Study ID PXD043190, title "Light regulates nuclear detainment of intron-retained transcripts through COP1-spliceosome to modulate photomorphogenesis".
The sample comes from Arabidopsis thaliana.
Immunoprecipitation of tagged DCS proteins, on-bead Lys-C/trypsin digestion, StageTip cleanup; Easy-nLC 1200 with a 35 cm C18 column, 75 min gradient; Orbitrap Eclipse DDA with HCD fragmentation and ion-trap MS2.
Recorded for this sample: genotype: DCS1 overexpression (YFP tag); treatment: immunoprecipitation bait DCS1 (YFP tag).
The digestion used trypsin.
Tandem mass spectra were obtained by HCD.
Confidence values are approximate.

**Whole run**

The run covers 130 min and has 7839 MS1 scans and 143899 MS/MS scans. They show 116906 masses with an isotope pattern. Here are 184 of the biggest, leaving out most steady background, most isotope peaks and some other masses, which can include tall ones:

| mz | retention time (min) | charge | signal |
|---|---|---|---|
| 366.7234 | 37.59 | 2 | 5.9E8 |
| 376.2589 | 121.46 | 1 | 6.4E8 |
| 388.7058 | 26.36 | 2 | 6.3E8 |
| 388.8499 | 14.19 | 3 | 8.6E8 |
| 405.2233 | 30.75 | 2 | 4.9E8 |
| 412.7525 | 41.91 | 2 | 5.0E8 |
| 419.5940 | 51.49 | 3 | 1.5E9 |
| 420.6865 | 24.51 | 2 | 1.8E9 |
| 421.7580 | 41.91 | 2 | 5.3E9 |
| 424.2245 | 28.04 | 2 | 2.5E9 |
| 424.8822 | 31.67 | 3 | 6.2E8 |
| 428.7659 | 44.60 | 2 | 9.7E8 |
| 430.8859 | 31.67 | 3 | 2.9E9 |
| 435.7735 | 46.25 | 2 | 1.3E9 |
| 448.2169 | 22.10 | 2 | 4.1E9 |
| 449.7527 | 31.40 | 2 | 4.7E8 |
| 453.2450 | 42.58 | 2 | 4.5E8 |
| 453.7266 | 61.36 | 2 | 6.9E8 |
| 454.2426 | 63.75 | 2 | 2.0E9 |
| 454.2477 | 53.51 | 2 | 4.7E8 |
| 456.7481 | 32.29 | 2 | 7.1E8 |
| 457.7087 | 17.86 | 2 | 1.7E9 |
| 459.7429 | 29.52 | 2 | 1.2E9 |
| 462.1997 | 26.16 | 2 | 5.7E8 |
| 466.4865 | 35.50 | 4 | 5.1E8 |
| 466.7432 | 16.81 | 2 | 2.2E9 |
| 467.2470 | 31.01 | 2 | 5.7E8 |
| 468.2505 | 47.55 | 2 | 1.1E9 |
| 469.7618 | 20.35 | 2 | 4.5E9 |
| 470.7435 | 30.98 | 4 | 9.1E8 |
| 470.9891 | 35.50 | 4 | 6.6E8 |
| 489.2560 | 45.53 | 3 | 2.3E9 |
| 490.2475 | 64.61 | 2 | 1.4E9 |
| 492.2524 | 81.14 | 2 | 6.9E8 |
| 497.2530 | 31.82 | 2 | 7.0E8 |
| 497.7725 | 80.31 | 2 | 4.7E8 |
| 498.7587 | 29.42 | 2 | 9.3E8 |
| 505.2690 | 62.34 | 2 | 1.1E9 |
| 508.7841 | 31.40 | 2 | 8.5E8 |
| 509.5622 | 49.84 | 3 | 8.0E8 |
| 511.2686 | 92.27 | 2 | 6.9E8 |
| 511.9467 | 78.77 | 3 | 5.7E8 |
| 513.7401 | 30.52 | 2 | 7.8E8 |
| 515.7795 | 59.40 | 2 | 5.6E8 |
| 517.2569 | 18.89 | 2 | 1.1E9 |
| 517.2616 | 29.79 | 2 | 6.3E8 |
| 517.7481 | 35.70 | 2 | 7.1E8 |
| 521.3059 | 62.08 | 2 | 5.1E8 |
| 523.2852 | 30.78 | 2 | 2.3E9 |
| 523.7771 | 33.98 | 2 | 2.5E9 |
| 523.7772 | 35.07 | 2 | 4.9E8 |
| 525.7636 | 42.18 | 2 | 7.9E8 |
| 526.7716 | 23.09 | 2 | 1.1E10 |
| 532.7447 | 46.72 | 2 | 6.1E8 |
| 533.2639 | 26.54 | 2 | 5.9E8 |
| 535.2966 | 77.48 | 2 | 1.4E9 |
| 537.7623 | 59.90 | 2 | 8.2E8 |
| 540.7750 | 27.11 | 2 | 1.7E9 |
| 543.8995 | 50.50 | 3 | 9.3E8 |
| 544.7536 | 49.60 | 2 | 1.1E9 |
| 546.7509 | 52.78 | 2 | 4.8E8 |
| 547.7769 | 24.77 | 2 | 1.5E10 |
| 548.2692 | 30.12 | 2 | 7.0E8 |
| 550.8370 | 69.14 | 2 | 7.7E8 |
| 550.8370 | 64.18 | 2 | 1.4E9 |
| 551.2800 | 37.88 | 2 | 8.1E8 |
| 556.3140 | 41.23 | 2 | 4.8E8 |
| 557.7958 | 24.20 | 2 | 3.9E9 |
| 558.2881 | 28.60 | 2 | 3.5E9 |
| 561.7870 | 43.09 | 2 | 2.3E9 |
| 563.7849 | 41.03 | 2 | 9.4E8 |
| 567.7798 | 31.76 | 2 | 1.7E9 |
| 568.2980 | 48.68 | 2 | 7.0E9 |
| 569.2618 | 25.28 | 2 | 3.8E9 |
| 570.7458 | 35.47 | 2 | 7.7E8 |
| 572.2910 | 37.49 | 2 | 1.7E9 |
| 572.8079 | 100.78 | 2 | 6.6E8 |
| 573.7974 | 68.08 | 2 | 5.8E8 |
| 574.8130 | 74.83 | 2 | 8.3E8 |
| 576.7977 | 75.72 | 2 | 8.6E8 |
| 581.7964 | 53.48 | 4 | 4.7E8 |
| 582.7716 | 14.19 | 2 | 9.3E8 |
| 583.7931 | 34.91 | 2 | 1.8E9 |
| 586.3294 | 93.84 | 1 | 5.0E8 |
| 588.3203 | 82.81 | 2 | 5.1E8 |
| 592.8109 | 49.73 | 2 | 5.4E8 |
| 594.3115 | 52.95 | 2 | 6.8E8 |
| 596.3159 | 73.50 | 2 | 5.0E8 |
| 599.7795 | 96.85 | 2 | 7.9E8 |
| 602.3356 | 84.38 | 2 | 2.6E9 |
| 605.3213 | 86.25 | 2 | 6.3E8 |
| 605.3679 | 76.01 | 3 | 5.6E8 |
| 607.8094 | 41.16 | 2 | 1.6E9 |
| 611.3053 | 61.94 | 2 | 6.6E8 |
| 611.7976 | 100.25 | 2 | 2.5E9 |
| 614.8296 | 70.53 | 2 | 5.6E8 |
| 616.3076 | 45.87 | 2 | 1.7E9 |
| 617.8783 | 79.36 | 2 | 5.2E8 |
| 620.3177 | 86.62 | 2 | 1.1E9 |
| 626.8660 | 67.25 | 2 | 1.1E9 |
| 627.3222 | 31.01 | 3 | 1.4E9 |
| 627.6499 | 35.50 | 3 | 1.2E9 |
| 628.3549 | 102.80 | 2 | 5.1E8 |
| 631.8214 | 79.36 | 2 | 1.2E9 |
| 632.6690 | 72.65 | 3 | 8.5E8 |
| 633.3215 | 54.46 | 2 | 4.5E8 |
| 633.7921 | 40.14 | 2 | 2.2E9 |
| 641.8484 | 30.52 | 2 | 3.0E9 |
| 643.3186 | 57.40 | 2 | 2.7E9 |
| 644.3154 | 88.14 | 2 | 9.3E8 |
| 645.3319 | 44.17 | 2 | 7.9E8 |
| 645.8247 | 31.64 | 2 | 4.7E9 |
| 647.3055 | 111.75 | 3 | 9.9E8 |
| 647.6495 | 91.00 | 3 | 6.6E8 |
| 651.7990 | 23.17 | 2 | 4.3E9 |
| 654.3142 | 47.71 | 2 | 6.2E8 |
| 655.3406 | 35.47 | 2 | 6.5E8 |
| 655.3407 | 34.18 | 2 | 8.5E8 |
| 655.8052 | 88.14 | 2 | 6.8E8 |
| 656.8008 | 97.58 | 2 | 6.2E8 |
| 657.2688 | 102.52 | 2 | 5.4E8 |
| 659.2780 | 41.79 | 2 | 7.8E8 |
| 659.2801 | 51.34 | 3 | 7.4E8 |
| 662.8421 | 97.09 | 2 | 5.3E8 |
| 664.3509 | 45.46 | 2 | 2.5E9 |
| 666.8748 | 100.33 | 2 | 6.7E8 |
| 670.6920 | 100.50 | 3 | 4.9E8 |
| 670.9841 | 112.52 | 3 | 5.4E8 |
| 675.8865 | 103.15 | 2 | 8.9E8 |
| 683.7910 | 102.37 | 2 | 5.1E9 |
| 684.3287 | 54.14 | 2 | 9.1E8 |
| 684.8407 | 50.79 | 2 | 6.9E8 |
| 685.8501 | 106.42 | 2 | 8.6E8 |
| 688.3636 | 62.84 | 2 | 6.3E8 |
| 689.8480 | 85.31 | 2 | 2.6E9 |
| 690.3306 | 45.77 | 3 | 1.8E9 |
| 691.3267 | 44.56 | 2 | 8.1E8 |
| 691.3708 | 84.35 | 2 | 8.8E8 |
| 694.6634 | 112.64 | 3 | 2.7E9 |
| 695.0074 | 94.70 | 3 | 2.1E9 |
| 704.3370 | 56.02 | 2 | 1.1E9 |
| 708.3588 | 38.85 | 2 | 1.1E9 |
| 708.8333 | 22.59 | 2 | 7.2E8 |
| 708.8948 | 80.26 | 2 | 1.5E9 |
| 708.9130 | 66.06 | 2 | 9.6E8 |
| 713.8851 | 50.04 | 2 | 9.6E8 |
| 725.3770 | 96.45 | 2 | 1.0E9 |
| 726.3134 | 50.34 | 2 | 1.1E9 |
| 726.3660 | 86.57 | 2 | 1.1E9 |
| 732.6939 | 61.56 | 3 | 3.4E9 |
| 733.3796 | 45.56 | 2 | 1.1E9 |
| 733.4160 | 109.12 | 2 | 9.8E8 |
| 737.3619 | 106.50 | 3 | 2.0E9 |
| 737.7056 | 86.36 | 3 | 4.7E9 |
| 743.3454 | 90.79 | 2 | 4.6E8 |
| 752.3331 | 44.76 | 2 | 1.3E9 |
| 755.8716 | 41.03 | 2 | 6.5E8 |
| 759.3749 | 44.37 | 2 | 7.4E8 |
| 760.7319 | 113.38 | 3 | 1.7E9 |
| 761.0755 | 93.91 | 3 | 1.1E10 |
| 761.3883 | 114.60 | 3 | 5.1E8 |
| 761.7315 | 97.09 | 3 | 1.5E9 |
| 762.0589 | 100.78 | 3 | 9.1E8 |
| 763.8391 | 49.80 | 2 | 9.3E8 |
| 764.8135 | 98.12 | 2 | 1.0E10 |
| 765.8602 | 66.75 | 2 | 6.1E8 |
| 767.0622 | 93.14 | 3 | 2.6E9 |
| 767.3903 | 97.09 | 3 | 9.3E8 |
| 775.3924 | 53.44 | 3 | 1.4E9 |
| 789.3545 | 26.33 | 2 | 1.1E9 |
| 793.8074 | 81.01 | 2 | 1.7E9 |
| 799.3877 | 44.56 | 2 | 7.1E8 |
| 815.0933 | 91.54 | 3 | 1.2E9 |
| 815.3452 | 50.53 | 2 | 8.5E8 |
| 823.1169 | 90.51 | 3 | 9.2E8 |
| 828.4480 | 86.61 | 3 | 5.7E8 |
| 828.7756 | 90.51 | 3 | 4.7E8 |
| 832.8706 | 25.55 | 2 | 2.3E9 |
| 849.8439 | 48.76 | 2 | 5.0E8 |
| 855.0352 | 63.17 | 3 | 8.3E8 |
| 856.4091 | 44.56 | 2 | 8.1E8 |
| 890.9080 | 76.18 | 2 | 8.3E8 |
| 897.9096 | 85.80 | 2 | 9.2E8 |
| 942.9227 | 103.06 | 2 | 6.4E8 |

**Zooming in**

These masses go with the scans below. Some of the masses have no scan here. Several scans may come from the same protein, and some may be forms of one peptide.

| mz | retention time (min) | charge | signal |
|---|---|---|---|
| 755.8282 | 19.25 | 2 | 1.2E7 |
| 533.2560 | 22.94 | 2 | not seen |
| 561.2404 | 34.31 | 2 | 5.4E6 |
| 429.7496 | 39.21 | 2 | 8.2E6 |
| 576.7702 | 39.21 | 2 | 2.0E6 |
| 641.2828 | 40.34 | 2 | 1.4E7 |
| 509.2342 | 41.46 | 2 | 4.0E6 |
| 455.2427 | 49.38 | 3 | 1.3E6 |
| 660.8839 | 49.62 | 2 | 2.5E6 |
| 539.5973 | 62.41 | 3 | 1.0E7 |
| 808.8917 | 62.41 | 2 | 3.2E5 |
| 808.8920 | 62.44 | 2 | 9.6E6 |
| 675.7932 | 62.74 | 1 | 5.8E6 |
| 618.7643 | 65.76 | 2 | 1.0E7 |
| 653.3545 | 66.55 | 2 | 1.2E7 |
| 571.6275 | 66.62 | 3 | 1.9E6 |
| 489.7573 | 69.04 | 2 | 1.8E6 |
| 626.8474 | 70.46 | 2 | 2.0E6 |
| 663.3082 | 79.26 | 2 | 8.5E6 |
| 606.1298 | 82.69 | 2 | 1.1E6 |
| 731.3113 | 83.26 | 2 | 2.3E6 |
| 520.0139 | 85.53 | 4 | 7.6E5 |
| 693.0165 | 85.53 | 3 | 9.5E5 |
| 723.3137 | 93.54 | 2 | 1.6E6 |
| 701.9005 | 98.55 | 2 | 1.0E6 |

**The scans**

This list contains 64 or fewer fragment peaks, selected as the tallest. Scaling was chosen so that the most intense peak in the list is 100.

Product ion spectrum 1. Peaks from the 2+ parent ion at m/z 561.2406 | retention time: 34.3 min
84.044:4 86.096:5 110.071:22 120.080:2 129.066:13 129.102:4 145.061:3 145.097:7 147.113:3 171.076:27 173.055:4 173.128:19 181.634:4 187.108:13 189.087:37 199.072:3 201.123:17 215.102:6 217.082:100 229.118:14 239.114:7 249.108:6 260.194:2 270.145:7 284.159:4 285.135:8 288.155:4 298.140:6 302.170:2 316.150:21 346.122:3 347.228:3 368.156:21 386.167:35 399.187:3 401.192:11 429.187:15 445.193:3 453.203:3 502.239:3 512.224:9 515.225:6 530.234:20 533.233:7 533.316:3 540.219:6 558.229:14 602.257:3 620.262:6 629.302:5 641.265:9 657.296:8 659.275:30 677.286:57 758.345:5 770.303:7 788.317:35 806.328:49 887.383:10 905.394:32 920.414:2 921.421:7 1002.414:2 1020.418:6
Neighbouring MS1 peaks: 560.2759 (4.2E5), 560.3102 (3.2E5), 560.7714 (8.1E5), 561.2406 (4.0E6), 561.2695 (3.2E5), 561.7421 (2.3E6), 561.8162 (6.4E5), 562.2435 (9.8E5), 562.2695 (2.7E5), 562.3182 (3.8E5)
ID: TDVEGSFHTE
Confidence: secure, 99%
Not ruled out: -
Identified fragments: imm. E-H2O = 84.044, imm. H = 110.071, imm. F = 120.080, int(GS) = 145.061, int(DV-CO) = 187.108, a2 = 189.087, b2-H2O = 199.072, int(VE-CO) = 201.123, int(DV) = 215.102, b2 = 217.082, int(VE) = 229.118, int(HT) = 239.114, y2 = 249.108, int(FH) = 285.135, a3 = 288.155, b3-H2O = 298.140, b3 = 316.150, y3-H2O = 368.156, y3 = 386.167, int(GSFH) = 429.187, b4 = 445.193, y8^2 = 453.203, y4-H2O = 515.225, y4 = 533.233, y5-H2O = 602.257, y5 = 620.262, y6-H2O = 659.275, y6 = 677.286, y7-H2O = 788.317, y7 = 806.328, y8-H2O = 887.383, y8 = 905.394, y9-H2O = 1002.414, y9 = 1020.418

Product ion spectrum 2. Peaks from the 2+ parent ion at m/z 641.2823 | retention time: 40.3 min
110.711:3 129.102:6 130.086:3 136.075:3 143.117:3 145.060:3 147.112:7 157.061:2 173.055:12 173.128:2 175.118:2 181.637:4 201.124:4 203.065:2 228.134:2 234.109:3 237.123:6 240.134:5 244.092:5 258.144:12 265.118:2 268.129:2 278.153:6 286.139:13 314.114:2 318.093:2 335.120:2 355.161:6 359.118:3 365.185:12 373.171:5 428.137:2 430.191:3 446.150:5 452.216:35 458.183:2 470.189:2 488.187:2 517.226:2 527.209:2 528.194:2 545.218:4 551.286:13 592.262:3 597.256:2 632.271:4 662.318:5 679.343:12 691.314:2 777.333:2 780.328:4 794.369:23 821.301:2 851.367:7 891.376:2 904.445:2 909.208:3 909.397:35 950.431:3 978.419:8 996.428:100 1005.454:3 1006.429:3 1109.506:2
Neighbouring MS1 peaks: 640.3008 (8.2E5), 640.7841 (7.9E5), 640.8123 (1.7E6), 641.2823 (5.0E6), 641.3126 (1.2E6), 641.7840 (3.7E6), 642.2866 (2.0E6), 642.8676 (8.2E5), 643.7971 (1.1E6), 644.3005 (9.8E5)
ID: DGLSDDQVSSMK
Confidence: secure, 99%
Not ruled out: -
Identified fragments: y1-H2O = 129.102, y1-NH3 = 130.086, a2 = 145.060, y1 = 147.112, b2 = 173.055, int(LS-CO) = 173.128, int(LS) = 201.124, int(SD) = 203.065, int(QV) = 228.134, int(DQ) = 244.092, a3 = 258.144, b3-H2O = 268.129, y2 = 278.153, b3 = 286.139, int(SDD) = 318.093, b4-H2O = 355.161, int(DDQ) = 359.118, y3 = 365.185, b4 = 373.171, int(DQVS) = 430.191, int(SDDQ) = 446.150, y4 = 452.216, b5-H2O = 470.189, y5 = 551.286, y6-NH3 = 662.318, y6 = 679.343, y7 = 794.369, y8 = 909.397, y9-H2O = 978.419, y9 = 996.428, y10 = 1109.506

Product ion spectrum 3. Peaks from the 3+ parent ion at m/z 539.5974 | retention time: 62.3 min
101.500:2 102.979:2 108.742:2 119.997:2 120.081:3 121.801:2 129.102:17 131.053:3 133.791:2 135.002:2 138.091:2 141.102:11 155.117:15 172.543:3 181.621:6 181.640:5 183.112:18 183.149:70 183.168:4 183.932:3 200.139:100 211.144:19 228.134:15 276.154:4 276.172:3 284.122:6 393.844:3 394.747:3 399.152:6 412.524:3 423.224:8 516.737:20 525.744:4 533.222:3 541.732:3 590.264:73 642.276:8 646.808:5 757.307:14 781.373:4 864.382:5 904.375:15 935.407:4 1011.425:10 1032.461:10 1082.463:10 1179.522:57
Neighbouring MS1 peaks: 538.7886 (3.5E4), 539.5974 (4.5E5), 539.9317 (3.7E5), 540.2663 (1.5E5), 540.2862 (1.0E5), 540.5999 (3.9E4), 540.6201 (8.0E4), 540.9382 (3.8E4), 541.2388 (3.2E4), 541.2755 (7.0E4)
ID: NLPIPADDKDDFKE
Confidence: secure, 99%
Not ruled out: -
Identified fragments: imm. F = 120.081, int(LP-CO) = 183.149, a2 = 200.139, int(LP) = 211.144, b2 = 228.134, y2 = 276.154, int(FK) = 276.172, int(PAD) = 284.122, int(PADD) = 399.152, y3 = 423.224, y9-NH3^2 = 533.222, y9^2 = 541.732, y10^2 = 590.264, int(PADDKD) = 642.276, y11^2 = 646.808, y6 = 781.373, y8 = 1011.425, y9 = 1082.463, y10 = 1179.522

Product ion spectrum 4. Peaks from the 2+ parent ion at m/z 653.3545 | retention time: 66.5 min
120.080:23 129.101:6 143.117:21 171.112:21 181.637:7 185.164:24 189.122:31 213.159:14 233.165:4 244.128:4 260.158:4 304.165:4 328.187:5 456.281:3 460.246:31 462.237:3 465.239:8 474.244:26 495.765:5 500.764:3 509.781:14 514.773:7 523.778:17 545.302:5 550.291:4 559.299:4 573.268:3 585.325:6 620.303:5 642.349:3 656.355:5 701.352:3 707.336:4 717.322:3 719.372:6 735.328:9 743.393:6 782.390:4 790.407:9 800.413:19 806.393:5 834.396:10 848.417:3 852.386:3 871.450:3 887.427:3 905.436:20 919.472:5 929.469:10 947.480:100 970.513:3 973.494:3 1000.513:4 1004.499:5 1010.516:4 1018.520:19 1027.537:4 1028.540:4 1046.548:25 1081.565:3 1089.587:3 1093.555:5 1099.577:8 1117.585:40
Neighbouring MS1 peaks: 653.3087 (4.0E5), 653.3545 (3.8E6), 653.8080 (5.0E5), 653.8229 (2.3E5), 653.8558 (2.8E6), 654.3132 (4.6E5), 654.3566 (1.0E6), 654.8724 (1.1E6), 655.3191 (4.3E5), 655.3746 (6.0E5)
ID: VLDKEGTGFVAVA
Confidence: secure, 99%
Not ruled out: -
Identified fragments: imm. F = 120.080, y2-H2O = 171.112, a2 = 185.164, y2 = 189.122, b2 = 213.159, int(DK) = 244.128, y3 = 260.158, int(GFV) = 304.165, b3 = 328.187, b4 = 456.281, b9-H2O^2 = 465.239, b9^2 = 474.244, b10-H2O^2 = 514.773, b10^2 = 523.778, b11-H2O^2 = 550.291, b11^2 = 559.299, b5 = 585.325, b6 = 642.349, b7 = 743.393, b8 = 800.413, b9-H2O = 929.469, b9 = 947.480, b10-H2O = 1028.540, b10 = 1046.548, a11 = 1089.587, y11 = 1093.555, b11-H2O = 1099.577, b11 = 1117.585

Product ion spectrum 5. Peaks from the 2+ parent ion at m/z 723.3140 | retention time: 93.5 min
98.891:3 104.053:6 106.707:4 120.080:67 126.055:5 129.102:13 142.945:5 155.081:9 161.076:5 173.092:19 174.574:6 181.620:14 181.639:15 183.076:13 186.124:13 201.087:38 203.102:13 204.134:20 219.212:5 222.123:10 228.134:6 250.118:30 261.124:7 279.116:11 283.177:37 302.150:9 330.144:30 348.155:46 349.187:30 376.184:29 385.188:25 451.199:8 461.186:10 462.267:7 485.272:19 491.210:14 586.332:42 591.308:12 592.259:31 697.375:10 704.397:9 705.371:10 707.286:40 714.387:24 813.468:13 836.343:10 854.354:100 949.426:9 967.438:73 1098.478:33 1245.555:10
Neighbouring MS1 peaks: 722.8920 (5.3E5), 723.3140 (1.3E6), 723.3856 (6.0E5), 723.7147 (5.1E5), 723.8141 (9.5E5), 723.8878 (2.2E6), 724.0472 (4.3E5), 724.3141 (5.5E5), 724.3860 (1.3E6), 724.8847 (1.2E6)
ID: EAFMLFDTDGDGK
Confidence: secure, 99%
Not ruled out: -
Identified fragments: imm. M = 104.053, imm. F = 120.080, y1-H2O = 129.102, a2 = 173.092, b2-H2O = 183.076, y2-H2O = 186.124, b2 = 201.087, y2 = 204.134, int(FM) = 279.116, b3-H2O = 330.144, b3 = 348.155, y4 = 376.184, b4-H2O = 461.186, y5 = 491.210, y6 = 592.259, y7 = 707.286, y8-H2O = 836.343, y8 = 854.354, y9-H2O = 949.426, y9 = 967.438, y10 = 1098.478, y11 = 1245.555

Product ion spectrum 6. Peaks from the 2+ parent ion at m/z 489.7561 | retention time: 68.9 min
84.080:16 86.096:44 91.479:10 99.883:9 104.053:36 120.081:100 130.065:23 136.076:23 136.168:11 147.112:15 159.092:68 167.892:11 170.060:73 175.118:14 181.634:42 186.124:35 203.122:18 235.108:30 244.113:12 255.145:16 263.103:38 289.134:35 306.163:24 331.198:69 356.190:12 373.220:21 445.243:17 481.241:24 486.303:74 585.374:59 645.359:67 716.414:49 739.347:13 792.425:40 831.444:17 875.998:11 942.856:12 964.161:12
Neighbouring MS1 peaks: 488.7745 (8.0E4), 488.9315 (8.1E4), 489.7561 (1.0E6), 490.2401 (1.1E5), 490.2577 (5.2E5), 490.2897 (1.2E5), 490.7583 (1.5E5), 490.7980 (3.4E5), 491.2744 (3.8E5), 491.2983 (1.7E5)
ID: FDMVITPR
Confidence: secure, 99%
Not ruled out: -
Identified fragments: imm. L/I = 86.096, imm. M = 104.053, imm. F = 120.081, y1 = 175.118, a2 = 235.108, y2-NH3 = 255.145, b2 = 263.103, y3-NH3 = 356.190, y3 = 373.220, parent-NH3^2 = 481.241, y4 = 486.303, y5 = 585.374, y6 = 716.414, y7 = 831.444

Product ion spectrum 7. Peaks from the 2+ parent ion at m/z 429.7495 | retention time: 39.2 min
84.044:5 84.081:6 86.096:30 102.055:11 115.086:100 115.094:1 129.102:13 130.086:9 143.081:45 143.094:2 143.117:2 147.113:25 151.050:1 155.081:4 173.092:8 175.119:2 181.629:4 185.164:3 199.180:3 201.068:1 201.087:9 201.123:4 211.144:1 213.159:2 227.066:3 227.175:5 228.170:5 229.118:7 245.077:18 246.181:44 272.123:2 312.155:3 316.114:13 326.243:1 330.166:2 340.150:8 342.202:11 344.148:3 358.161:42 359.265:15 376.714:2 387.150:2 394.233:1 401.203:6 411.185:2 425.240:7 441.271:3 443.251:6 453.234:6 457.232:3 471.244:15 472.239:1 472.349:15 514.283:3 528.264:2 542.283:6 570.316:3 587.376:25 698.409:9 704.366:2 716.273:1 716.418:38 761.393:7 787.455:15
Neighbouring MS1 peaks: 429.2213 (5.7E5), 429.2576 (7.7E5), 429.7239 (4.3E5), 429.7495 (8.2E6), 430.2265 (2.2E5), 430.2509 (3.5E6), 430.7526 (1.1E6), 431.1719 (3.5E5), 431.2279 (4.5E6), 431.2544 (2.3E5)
ID: AAEDLIVK
Confidence: secure, 99%
Not ruled out: -
Identified fragments: imm. E-H2O = 84.044, imm. K-NH3 = 84.081, imm. L/I = 86.096, imm. E = 102.055, a2 = 115.086, y1-H2O = 129.102, y1-NH3 = 130.086, b2 = 143.081, y1 = 147.113, int(AE-CO) = 173.092, int(IV-CO) = 185.164, int(LI-CO) = 199.180, int(AE) = 201.087, int(DL-CO) = 201.123, int(IV) = 213.159, int(ED-H2O) = 227.066, int(LI) = 227.175, y2-H2O = 228.170, int(DL) = 229.118, int(ED) = 245.077, y2 = 246.181, b3 = 272.123, int(AED) = 316.114, int(LIV) = 326.243, int(EDL-H2O) = 340.150, int(DLI) = 342.202, int(EDL) = 358.161, y3 = 359.265, b4 = 387.150, y7^2 = 394.233, int(DLIV) = 441.271, int(EDLI) = 471.244, y4 = 472.349, y5 = 587.376, y6-H2O = 698.409, y6 = 716.418, y7 = 787.455

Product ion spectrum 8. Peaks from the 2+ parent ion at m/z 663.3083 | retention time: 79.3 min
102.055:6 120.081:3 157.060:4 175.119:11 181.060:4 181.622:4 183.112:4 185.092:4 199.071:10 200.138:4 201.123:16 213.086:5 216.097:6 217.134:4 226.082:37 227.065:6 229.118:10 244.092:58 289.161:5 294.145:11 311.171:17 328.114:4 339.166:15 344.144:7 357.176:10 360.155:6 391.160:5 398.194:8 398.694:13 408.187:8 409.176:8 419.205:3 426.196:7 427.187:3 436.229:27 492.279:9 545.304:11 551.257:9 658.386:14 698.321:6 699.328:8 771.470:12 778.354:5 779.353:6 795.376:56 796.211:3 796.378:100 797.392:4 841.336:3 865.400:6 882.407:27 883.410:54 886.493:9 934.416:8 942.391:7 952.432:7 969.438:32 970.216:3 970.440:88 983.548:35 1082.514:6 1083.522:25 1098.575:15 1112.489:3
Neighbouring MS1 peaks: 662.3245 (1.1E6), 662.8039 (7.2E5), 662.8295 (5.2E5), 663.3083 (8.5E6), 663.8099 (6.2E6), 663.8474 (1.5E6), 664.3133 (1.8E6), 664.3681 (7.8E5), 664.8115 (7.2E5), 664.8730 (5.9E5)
ID: ENLSSPFDFNR
Confidence: secure, 99%
Not ruled out: -
Identified fragments: a1 = 102.055, imm. F = 120.081, y1 = 175.119, a2 = 216.097, b2-H2O = 226.082, b2-NH3 = 227.065, b2 = 244.092, y2 = 289.161, b3-H2O = 339.166, b3 = 357.176, int(PFD) = 360.155, y6^2 = 398.194, y3-NH3 = 419.205, b4-H2O = 426.196, y3 = 436.229, y4 = 551.257, y5 = 698.321, y6-NH3 = 778.354, y6 = 795.376, y7 = 882.407, y8 = 969.438, y9 = 1082.514

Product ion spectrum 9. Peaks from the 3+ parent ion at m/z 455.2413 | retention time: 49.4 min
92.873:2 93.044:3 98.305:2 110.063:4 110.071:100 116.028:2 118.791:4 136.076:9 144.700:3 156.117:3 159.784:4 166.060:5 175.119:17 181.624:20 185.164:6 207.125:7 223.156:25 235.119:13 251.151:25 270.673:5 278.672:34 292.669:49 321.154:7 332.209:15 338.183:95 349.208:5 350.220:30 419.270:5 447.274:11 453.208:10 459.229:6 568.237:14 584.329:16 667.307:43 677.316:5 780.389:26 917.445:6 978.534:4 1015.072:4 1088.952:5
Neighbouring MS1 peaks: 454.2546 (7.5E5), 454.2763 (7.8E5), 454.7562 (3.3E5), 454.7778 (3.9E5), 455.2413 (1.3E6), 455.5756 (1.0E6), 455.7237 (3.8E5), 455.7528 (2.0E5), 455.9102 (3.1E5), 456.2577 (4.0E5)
ID: HLVPHLVDDYR
Confidence: secure, 99%
Not ruled out: -
Identified fragments: imm. H = 110.071, imm. Y = 136.076, y1 = 175.119, int(PH-CO) = 207.125, a2 = 223.156, int(PH) = 235.119, b2 = 251.151, b5^2 = 292.669, y2-NH3 = 321.154, b3-H2O = 332.209, y2 = 338.183, b6^2 = 349.208, b3 = 350.220, b4 = 447.274, y3 = 453.208, y7^2 = 459.229, y4 = 568.237, b5 = 584.329, y5 = 667.307, y6 = 780.389, y7 = 917.445

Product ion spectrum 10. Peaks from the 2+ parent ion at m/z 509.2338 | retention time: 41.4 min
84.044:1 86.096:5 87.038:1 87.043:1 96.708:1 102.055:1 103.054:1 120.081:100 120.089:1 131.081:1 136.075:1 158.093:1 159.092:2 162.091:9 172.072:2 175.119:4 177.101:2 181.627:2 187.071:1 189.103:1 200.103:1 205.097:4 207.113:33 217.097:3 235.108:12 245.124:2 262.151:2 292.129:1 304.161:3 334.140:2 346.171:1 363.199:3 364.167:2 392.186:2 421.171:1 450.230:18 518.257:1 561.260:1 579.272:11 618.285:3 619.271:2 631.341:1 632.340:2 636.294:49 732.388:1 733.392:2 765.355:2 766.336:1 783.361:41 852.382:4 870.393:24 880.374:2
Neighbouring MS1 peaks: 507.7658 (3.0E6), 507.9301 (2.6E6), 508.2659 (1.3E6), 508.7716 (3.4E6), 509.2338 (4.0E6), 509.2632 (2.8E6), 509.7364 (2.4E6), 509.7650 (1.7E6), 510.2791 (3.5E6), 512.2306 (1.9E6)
ID: FSFGESTSR
Confidence: secure, 99%
Not ruled out: -
Identified fragments: imm. E-H2O = 84.044, imm. E = 102.055, imm. F = 120.081, y1-NH3 = 158.093, y1 = 175.119, int(FG-CO) = 177.101, int(GE) = 187.071, int(FG) = 205.097, a2 = 207.113, b2-H2O = 217.097, b2 = 235.108, y2-NH3 = 245.124, y2 = 262.151, int(SFG) = 292.129, int(FGE) = 334.140, y3-NH3 = 346.171, y3 = 363.199, b3-H2O = 364.167, y7^2 = 392.186, int(SFGE) = 421.171, y4 = 450.230, y5-H2O = 561.260, y5 = 579.272, y6-H2O = 618.285, y6-NH3 = 619.271, y6 = 636.294, y7-H2O = 765.355, y7-NH3 = 766.336, y7 = 783.361, y8-H2O = 852.382, y8 = 870.393

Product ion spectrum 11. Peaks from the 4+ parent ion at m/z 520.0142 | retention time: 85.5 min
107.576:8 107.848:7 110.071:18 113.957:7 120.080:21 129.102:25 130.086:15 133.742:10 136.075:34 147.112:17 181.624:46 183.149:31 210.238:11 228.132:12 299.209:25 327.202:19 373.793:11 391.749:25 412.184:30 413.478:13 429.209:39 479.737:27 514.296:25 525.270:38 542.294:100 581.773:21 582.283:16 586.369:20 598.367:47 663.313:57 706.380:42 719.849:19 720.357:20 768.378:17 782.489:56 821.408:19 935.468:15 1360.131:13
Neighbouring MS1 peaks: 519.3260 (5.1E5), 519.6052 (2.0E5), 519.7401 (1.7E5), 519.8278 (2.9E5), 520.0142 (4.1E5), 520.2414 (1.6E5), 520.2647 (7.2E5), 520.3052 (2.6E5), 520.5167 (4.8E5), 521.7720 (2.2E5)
ID: KEGNLPLYGFHDPESFVK
Confidence: secure, 99%
Not ruled out: -
Identified fragments: imm. H = 110.071, imm. F = 120.080, y1-H2O = 129.102, y1-NH3 = 130.086, imm. Y = 136.075, y1 = 147.112, b4-NH3 = 412.184, b4 = 429.209, y8^2 = 479.737, a5 = 514.296, b5-NH3 = 525.270, b5 = 542.294, y10^2 = 581.773, y11^2 = 663.313, y6 = 706.380, y12^2 = 719.849, y12^2 M+1 = 720.357, y13^2 = 768.378, y7 = 821.408

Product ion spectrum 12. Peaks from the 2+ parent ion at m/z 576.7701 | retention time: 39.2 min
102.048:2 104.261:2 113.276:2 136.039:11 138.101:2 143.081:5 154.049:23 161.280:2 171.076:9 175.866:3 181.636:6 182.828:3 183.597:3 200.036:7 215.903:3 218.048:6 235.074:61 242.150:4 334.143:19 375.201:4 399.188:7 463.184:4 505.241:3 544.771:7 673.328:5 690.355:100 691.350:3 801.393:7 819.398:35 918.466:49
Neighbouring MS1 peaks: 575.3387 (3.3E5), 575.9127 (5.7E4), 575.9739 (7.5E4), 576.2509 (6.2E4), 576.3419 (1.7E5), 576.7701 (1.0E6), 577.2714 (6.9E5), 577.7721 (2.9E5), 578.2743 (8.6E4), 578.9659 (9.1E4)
ID: SM(ox)VEPAFAER
Confidence: probable, 90%
Not ruled out: -
Identified fragments: b2-CH4SO = 171.076, b2 = 235.074, b3 = 334.143, y3 = 375.201, b4-CH4SO = 399.188, b4 = 463.184, y4-NH3 = 505.241, parent-CH4SO^2 = 544.771, y6-NH3 = 673.328, y6 = 690.355, y7-H2O = 801.393, y7 = 819.398, y8 = 918.466

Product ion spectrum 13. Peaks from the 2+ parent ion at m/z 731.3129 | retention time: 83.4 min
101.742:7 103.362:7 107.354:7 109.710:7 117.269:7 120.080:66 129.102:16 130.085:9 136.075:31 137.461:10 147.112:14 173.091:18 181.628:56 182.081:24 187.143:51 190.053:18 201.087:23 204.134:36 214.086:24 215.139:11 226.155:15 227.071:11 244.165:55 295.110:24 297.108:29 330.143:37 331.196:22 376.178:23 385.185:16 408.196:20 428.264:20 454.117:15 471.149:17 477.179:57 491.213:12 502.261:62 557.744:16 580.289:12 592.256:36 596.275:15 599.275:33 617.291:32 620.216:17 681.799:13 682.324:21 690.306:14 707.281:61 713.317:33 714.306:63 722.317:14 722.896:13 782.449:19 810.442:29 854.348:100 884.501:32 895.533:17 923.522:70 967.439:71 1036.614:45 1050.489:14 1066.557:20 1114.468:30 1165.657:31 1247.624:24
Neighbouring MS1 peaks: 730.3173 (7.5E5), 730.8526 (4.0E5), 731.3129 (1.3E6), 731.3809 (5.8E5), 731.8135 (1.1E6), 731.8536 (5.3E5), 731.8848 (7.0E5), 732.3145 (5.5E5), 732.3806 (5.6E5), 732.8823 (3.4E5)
Compared with scan 5, the neutral mass is about 16.00 Da heavier. Recurring here: that scan's b2, y2, y4, y5, y6, y7, y8 and y9. Moved by the same mass: that scan's y10 to 1114.468.
ID: EAFM(ox)LFDTDGDGK
Confidence: secure, 99%
Not ruled out: -
Identified fragments: imm. F = 120.080, y1-H2O = 129.102, y1-NH3 = 130.085, y1 = 147.112, a2 = 173.091, b2 = 201.087, y2 = 204.134, b3-H2O = 330.143, y4 = 376.178, int(FM(ox)L) = 408.196, b4-H2O = 477.179, y5 = 491.213, y10^2 = 557.744, y6 = 592.256, y7 = 707.281, parent-H2O^2 = 722.317, y8 = 854.348, y9 = 967.439, y10 = 1114.468

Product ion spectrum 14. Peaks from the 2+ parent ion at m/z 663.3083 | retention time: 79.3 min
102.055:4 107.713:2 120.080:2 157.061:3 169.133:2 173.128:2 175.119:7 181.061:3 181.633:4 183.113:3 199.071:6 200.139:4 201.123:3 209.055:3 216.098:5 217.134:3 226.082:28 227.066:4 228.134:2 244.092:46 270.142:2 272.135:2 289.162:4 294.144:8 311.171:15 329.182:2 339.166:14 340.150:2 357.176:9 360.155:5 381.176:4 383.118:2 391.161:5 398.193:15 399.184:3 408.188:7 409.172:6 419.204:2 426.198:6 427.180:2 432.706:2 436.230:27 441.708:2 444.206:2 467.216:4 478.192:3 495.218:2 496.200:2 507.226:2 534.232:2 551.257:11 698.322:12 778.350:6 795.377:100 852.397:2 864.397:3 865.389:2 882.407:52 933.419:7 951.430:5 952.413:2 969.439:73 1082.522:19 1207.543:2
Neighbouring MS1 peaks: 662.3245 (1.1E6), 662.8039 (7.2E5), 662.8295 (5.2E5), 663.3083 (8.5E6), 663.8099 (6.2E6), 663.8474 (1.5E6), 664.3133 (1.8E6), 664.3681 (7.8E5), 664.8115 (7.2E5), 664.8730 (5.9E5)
The same precursor as scan 8 and at about the same time. Recurring here: scan 8's y3, y4, y5, y6, y6^2, y7, y8 and y9.
ID: ENLSSPFDFNR
Confidence: secure, 99%
Not ruled out: -
Identified fragments: a1 = 102.055, imm. F = 120.080, int(LS-CO) = 173.128, y1 = 175.119, int(LS-H2O) = 183.113, int(NL-CO) = 200.139, int(LS) = 201.123, a2 = 216.098, b2-H2O = 226.082, b2-NH3 = 227.066, int(NL) = 228.134, b2 = 244.092, y2-NH3 = 272.135, y2 = 289.162, a3 = 329.182, b3-H2O = 339.166, b3-NH3 = 340.150, b3 = 357.176, int(PFD) = 360.155, y6^2 = 398.193, y3-NH3 = 419.204, b4-H2O = 426.198, b4-NH3 = 427.180, y7-H2O^2 = 432.706, y3 = 436.230, y7^2 = 441.708, b4 = 444.206, int(PFDF) = 507.226, y4-NH3 = 534.232, y4 = 551.257, y5 = 698.322, y6-NH3 = 778.350, y6 = 795.377, y7-H2O = 864.397, y7-NH3 = 865.389, y7 = 882.407, y8-H2O = 951.430, y8-NH3 = 952.413, y8 = 969.439, y9 = 1082.522

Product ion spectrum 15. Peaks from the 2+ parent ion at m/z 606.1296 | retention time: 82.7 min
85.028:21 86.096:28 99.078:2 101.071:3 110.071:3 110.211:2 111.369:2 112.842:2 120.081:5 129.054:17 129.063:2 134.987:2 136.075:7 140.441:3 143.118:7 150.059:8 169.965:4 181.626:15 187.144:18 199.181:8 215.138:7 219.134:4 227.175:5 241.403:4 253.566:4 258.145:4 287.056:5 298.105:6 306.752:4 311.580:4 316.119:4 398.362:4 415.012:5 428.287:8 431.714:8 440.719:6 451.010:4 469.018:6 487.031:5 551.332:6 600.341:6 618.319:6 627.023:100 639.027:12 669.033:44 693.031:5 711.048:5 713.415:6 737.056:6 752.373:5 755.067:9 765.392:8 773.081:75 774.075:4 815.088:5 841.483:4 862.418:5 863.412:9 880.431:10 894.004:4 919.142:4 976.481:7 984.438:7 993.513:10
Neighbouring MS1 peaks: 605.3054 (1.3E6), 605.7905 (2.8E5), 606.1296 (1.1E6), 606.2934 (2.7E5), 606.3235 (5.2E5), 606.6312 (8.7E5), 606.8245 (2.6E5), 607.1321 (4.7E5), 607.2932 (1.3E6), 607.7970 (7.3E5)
ID: unknown

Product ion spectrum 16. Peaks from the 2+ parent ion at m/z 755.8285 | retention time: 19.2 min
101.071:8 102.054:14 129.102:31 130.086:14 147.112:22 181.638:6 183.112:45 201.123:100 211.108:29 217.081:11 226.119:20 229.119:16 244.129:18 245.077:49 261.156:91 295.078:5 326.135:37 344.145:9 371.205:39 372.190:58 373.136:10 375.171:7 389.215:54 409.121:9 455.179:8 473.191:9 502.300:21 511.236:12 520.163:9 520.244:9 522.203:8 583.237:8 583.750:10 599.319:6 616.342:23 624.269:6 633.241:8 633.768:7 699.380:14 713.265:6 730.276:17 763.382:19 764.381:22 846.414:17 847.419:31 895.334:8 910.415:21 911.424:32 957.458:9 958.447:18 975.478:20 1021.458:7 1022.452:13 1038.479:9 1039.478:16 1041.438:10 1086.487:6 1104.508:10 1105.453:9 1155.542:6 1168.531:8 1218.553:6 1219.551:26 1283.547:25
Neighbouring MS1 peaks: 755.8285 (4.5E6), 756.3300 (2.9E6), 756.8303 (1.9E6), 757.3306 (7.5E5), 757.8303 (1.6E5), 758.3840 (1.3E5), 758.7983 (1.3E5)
ID: EVDEQM(ox)M(ox)NIQNK
Confidence: secure, 99%
Not ruled out: -
Identified fragments: imm. Q = 101.071, a1 = 102.054, y1-H2O = 129.102, y1-NH3 = 130.086, y1 = 147.112, a2 = 201.123, b2-H2O = 211.108, int(DE-CO) = 217.081, b2 = 229.119, y2-NH3 = 244.129, int(DE) = 245.077, y2 = 261.156, int(M(ox)M(ox)) = 295.078, b3-H2O = 326.135, b3 = 344.145, y3-H2O = 371.205, y3-NH3 = 372.190, int(DEQ) = 373.136, int(M(ox)NI) = 375.171, y3 = 389.215, int(M(ox)M(ox)N) = 409.121, b4-H2O = 455.179, b4 = 473.191, y4 = 502.300, y8-NH3^2 = 511.236, int(M(ox)M(ox)NI) = 522.203, b5-H2O = 583.237, y5-NH3 = 599.319, y5 = 616.342, y6-CH4SO = 699.380, b6-H2O = 730.276, y6 = 763.382, y7-CH4SO = 846.414, b7 = 895.334, y7 = 910.415, y8-NH3 = 1021.458, y8 = 1038.479, y10-CH4SO = 1218.553

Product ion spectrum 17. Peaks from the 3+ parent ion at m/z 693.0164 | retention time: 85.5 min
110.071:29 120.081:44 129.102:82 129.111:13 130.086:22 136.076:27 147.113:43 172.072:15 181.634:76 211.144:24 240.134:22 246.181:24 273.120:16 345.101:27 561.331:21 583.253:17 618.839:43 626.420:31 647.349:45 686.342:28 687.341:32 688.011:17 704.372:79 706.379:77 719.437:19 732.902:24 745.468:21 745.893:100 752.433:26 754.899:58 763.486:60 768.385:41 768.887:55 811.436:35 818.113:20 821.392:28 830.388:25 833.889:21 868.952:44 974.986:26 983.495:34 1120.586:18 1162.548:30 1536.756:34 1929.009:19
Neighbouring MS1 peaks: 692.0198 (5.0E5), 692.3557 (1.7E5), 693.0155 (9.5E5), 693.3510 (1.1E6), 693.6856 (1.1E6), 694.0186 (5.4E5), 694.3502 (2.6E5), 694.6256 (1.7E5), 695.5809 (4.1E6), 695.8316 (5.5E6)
The same neutral mass as scan 11, at another charge and at about the same time. Shared peaks include that scan's y1, y6, y7 and y13^2.
ID: KEGNLPLYGFHDPESFVK
Confidence: probable, 90%
Not ruled out: -
Identified fragments: imm. H = 110.071, imm. F = 120.081, y1-H2O = 129.102, y1-NH3 = 130.086, imm. Y = 136.076, y1 = 147.113, b2-H2O = 240.134, y2 = 246.181, b12^2 = 686.342, parent-NH3^3 = 687.341, y6 = 706.379, b7 = 752.433, y13^2 = 768.385, y13^2 M+1 = 768.887, y7 = 821.392, b15-H2O^2 = 833.889, y17^2 = 974.986, y10 = 1162.548

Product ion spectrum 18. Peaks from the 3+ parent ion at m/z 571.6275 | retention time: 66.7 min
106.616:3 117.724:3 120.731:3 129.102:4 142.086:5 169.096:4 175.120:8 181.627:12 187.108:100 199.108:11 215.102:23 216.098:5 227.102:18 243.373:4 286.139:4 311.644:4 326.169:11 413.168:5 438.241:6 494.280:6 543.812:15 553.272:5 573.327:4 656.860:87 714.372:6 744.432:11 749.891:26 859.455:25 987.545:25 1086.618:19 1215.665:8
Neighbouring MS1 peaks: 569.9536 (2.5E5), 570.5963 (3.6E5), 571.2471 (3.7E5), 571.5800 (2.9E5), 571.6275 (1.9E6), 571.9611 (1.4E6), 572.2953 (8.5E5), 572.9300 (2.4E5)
ID: DVADPEVKDDEVLIR
Confidence: secure, 99%
Not ruled out: -
Identified fragments: y1 = 175.120, a2 = 187.108, int(PE-CO) = 199.108, b2 = 215.102, int(PE) = 227.102, b3 = 286.139, int(PEV) = 326.169, int(ADPE) = 413.168, y8^2 = 494.280, y9^2 = 543.812, y11^2 = 656.860, y12^2 = 714.372, y6 = 744.432, y13^2 = 749.891, y7 = 859.455, y8 = 987.545, y9 = 1086.618, y10 = 1215.665

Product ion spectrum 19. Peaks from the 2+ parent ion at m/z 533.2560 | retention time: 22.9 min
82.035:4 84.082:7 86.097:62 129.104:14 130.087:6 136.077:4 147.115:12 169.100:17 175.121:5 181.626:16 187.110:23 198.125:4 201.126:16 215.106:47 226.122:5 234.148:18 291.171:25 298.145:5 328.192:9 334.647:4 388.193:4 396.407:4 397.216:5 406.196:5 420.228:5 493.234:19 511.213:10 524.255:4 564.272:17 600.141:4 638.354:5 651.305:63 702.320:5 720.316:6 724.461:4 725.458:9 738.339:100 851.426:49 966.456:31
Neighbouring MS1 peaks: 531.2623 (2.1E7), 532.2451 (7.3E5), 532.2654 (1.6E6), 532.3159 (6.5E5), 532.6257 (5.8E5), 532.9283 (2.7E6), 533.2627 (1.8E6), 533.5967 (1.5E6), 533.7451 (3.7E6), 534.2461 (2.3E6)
ID: VDLSSASDGSK
Confidence: secure, 99%
Not ruled out: -
Identified fragments: imm. K-NH3 = 84.082, imm. L/I = 86.097, y1-H2O = 129.104, y1-NH3 = 130.087, y1 = 147.115, a2 = 187.110, int(LS) = 201.126, b2 = 215.106, y2 = 234.148, y3 = 291.171, b3 = 328.192, y4-H2O = 388.193, b4-H2O = 397.216, y4 = 406.196, y5 = 493.234, parent-H2O^2 = 524.255, y6 = 564.272, y7 = 651.305, y8 = 738.339, y9 = 851.426, y10 = 966.456

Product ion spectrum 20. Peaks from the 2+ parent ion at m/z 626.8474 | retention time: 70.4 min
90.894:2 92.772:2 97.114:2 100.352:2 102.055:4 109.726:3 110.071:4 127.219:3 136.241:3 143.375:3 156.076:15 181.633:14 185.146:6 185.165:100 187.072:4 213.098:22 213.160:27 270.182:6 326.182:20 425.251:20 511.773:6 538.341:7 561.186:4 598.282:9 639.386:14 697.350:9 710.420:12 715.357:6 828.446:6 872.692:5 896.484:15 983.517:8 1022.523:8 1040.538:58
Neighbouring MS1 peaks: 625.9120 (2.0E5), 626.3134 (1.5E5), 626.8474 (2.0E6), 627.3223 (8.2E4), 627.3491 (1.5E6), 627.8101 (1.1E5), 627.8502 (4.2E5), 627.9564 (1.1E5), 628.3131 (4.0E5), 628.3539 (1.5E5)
ID: VIGSGEATIVLGH
Confidence: secure, 99%
Not ruled out: -
Identified fragments: imm. E = 102.055, imm. H = 110.071, y1 = 156.076, a2 = 185.165, int(GE) = 187.072, y2 = 213.098, b2 = 213.160, b3 = 270.182, y3 = 326.182, y4 = 425.251, y5 = 538.341, y6 = 639.386, b8-H2O = 697.350, y7 = 710.420, b8 = 715.357, b9 = 828.446, y9 = 896.484, y10 = 983.517, y11-H2O = 1022.523, y11 = 1040.538

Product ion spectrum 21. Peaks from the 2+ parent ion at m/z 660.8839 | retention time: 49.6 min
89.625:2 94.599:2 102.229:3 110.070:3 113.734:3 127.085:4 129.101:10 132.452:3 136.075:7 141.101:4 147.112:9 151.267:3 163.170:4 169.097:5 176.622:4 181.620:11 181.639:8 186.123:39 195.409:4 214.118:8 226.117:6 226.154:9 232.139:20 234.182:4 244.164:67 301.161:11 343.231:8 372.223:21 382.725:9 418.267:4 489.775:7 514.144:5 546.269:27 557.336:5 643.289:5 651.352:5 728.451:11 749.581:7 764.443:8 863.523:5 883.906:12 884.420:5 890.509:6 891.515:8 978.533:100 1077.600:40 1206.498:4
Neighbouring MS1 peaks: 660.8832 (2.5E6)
ID: SGRPGPVLVDVPK
Confidence: secure, 99%
Not ruled out: -
Identified fragments: y1-H2O = 129.101, y1 = 147.112, y2-H2O = 226.154, y2 = 244.164, b3 = 301.161, y3 = 343.231, b8^2 = 382.725, b10^2 = 489.775, y5 = 557.336, b7 = 651.352, b8 = 764.443, b9 = 863.523, b10 = 978.533, b11 = 1077.600

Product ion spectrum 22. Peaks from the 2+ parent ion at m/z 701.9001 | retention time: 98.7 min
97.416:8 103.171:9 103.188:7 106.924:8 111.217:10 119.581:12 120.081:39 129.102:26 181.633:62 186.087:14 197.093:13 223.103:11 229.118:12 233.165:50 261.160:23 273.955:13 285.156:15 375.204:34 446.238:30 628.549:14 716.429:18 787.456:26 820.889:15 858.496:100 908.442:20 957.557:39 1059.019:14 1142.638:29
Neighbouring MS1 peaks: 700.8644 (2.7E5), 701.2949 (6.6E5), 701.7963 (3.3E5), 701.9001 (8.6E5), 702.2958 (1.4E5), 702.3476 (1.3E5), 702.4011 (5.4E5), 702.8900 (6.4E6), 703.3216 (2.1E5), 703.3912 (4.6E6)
ID: LFNAVAAEDLIVK
Confidence: secure, 99%
Not ruled out: -
Identified fragments: imm. F = 120.081, y1-H2O = 129.102, int(NA) = 186.087, int(DL) = 229.118, a2 = 233.165, b2 = 261.160, int(NAV) = 285.156, b3 = 375.204, b4 = 446.238, y6 = 716.429, y7 = 787.456, y8 = 858.496, y9 = 957.557, y11 = 1142.638

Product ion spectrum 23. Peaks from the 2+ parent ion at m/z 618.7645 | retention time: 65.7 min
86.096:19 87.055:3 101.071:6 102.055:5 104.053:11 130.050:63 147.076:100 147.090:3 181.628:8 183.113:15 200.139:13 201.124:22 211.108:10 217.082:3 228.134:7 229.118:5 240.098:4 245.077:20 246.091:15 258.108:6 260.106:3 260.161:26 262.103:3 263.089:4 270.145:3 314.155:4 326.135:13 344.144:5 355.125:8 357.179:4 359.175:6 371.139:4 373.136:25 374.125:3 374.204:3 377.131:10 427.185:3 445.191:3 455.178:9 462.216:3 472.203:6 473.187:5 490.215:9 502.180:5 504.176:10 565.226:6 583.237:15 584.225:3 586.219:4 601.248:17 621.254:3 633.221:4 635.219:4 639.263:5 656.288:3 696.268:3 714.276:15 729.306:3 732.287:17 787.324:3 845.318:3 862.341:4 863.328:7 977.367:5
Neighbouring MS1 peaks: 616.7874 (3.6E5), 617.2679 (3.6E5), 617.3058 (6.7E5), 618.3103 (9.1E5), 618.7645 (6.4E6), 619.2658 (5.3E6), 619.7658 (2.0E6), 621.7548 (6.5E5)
Against scan 16, the neutral mass is about 274.13 Da lighter. The peaks in common include that scan's b2, b3 and b4.
ID: EVDEQMMNIQ
Confidence: secure, 99%
Not ruled out: -
Identified fragments: imm. L/I = 86.096, imm. N = 87.055, imm. Q = 101.071, a1 = 102.055, imm. M = 104.053, y1-NH3 = 130.050, y1 = 147.076, int(NI-CO) = 200.139, a2 = 201.124, b2-H2O = 211.108, int(DE-CO) = 217.082, int(NI) = 228.134, b2 = 229.118, int(EQ-H2O) = 240.098, int(DE) = 245.077, int(MN) = 246.091, int(EQ) = 258.108, int(QM) = 260.106, y2 = 260.161, int(MM) = 263.089, b3-H2O = 326.135, b3 = 344.144, int(DEQ-H2O) = 355.125, y3-NH3 = 357.179, int(MNI) = 359.175, int(DEQ) = 373.136, y3 = 374.204, int(MMN) = 377.131, a4 = 445.191, b4-H2O = 455.178, int(VDEQ) = 472.203, b4 = 473.187, int(MMNI) = 490.215, int(DEQM) = 504.176, b5-H2O = 583.237, b5-NH3 = 584.225, b5 = 601.248, b6-H2O = 714.276, b6 = 732.287, b7-H2O = 845.318, b7 = 863.328, b8 = 977.367

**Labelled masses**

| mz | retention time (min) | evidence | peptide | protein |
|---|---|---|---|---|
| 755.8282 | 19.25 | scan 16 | EVDEQM(ox)M(ox)NIQNK | TUBB4 |
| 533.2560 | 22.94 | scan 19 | VDLSSASDGSK | FAD/NAD(P)-binding domain-containing protein (A0A654FCJ9) |
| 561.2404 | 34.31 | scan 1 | TDVEGSFHTE | PGD2 |
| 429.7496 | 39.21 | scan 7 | AAEDLIVK | THI1 |
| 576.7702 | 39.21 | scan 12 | SM(ox)VEPAFAER | FAD/NAD(P)-binding domain-containing protein (A0A654FCJ9) |
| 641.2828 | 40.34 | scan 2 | DGLSDDQVSSMK | CML13 |
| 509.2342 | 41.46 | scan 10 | FSFGESTSR | BASS2 |
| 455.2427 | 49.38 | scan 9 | HLVPHLVDDYR | KAI2 |
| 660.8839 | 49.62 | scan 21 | SGRPGPVLVDVPK | ALS |
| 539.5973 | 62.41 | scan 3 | NLPIPADDKDDFKE | BASS2 |
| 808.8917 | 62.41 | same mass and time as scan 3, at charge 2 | NLPIPADDKDDFKE | BASS2 |
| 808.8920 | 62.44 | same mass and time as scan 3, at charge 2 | NLPIPADDKDDFKE | BASS2 |
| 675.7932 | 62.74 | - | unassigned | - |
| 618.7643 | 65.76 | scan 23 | EVDEQMMNIQ | TUBB4 |
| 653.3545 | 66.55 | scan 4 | VLDKEGTGFVAVA | CML13 (or a close relative) |
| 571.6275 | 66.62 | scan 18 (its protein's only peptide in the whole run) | DVADPEVKDDEVLIR | Enoyl reductase (ER) domain-containing protein (A0A178V300) (rests on one peptide) |
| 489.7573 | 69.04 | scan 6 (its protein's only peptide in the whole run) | FDMVITPR | ELM1 (rests on one peptide) |
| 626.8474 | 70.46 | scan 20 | VIGSGEATIVLGH | KAI2 |
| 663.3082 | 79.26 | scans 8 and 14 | ENLSSPFDFNR | CML13 (or a close relative) |
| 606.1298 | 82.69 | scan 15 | unassigned | - |
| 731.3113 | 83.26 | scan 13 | EAFM(ox)LFDTDGDGK | CML13 (or a close relative) |
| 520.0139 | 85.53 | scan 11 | KEGNLPLYGFHDPESFVK | PGD2 |
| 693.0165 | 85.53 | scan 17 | KEGNLPLYGFHDPESFVK | PGD2 |
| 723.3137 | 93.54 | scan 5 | EAFMLFDTDGDGK | CML13 (or a close relative) |
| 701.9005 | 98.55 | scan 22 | LFNAVAAEDLIVK | THI1 |

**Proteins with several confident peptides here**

- Scans 1, 11 and 17: 2 peptides of 6-phosphogluconate dehydrogenase, decarboxylating 2 (PGD2, Q9FWA3). These scans cover residues 50-67 and 467-476 of its 486 residues.
- Scans 2, 4, 5, 8, 13 and 14: 4 peptides of Probable calcium-binding protein CML13 (CML13, Q94AZ4). These scans cover residues 4-28, 57-67 and 91-103 of its 148 residues. 3 of the peptides could also come from a close relative.
- Scans 3 and 10: 2 peptides of Sodium/pyruvate cotransporter BASS2, chloroplastic (BASS2, Q1EBV7). These scans cover residues 337-345 and 396-409 of its 409 residues.
- Scans 7 and 22: 2 peptides of Thiamine thiazole synthase, chloroplastic (THI1, Q38814). These scans cover residues 181-193 of its 349 residues.
- Scans 9 and 20: 2 peptides of Probable esterase KAI2 (KAI2, Q9SZU7). These scans cover residues 12-24 and 35-45 of its 270 residues.
- Scans 12 and 19: 2 peptides of FAD/NAD(P)-binding domain-containing protein (At3g44190, A0A654FCJ9). These scans cover residues 54-63 and 200-210 of its 367 residues.
- Scans 16 and 23: 2 peptides of Tubulin beta-4 chain (TUBB4, P24636). These scans cover residues 325-336 of its 444 residues.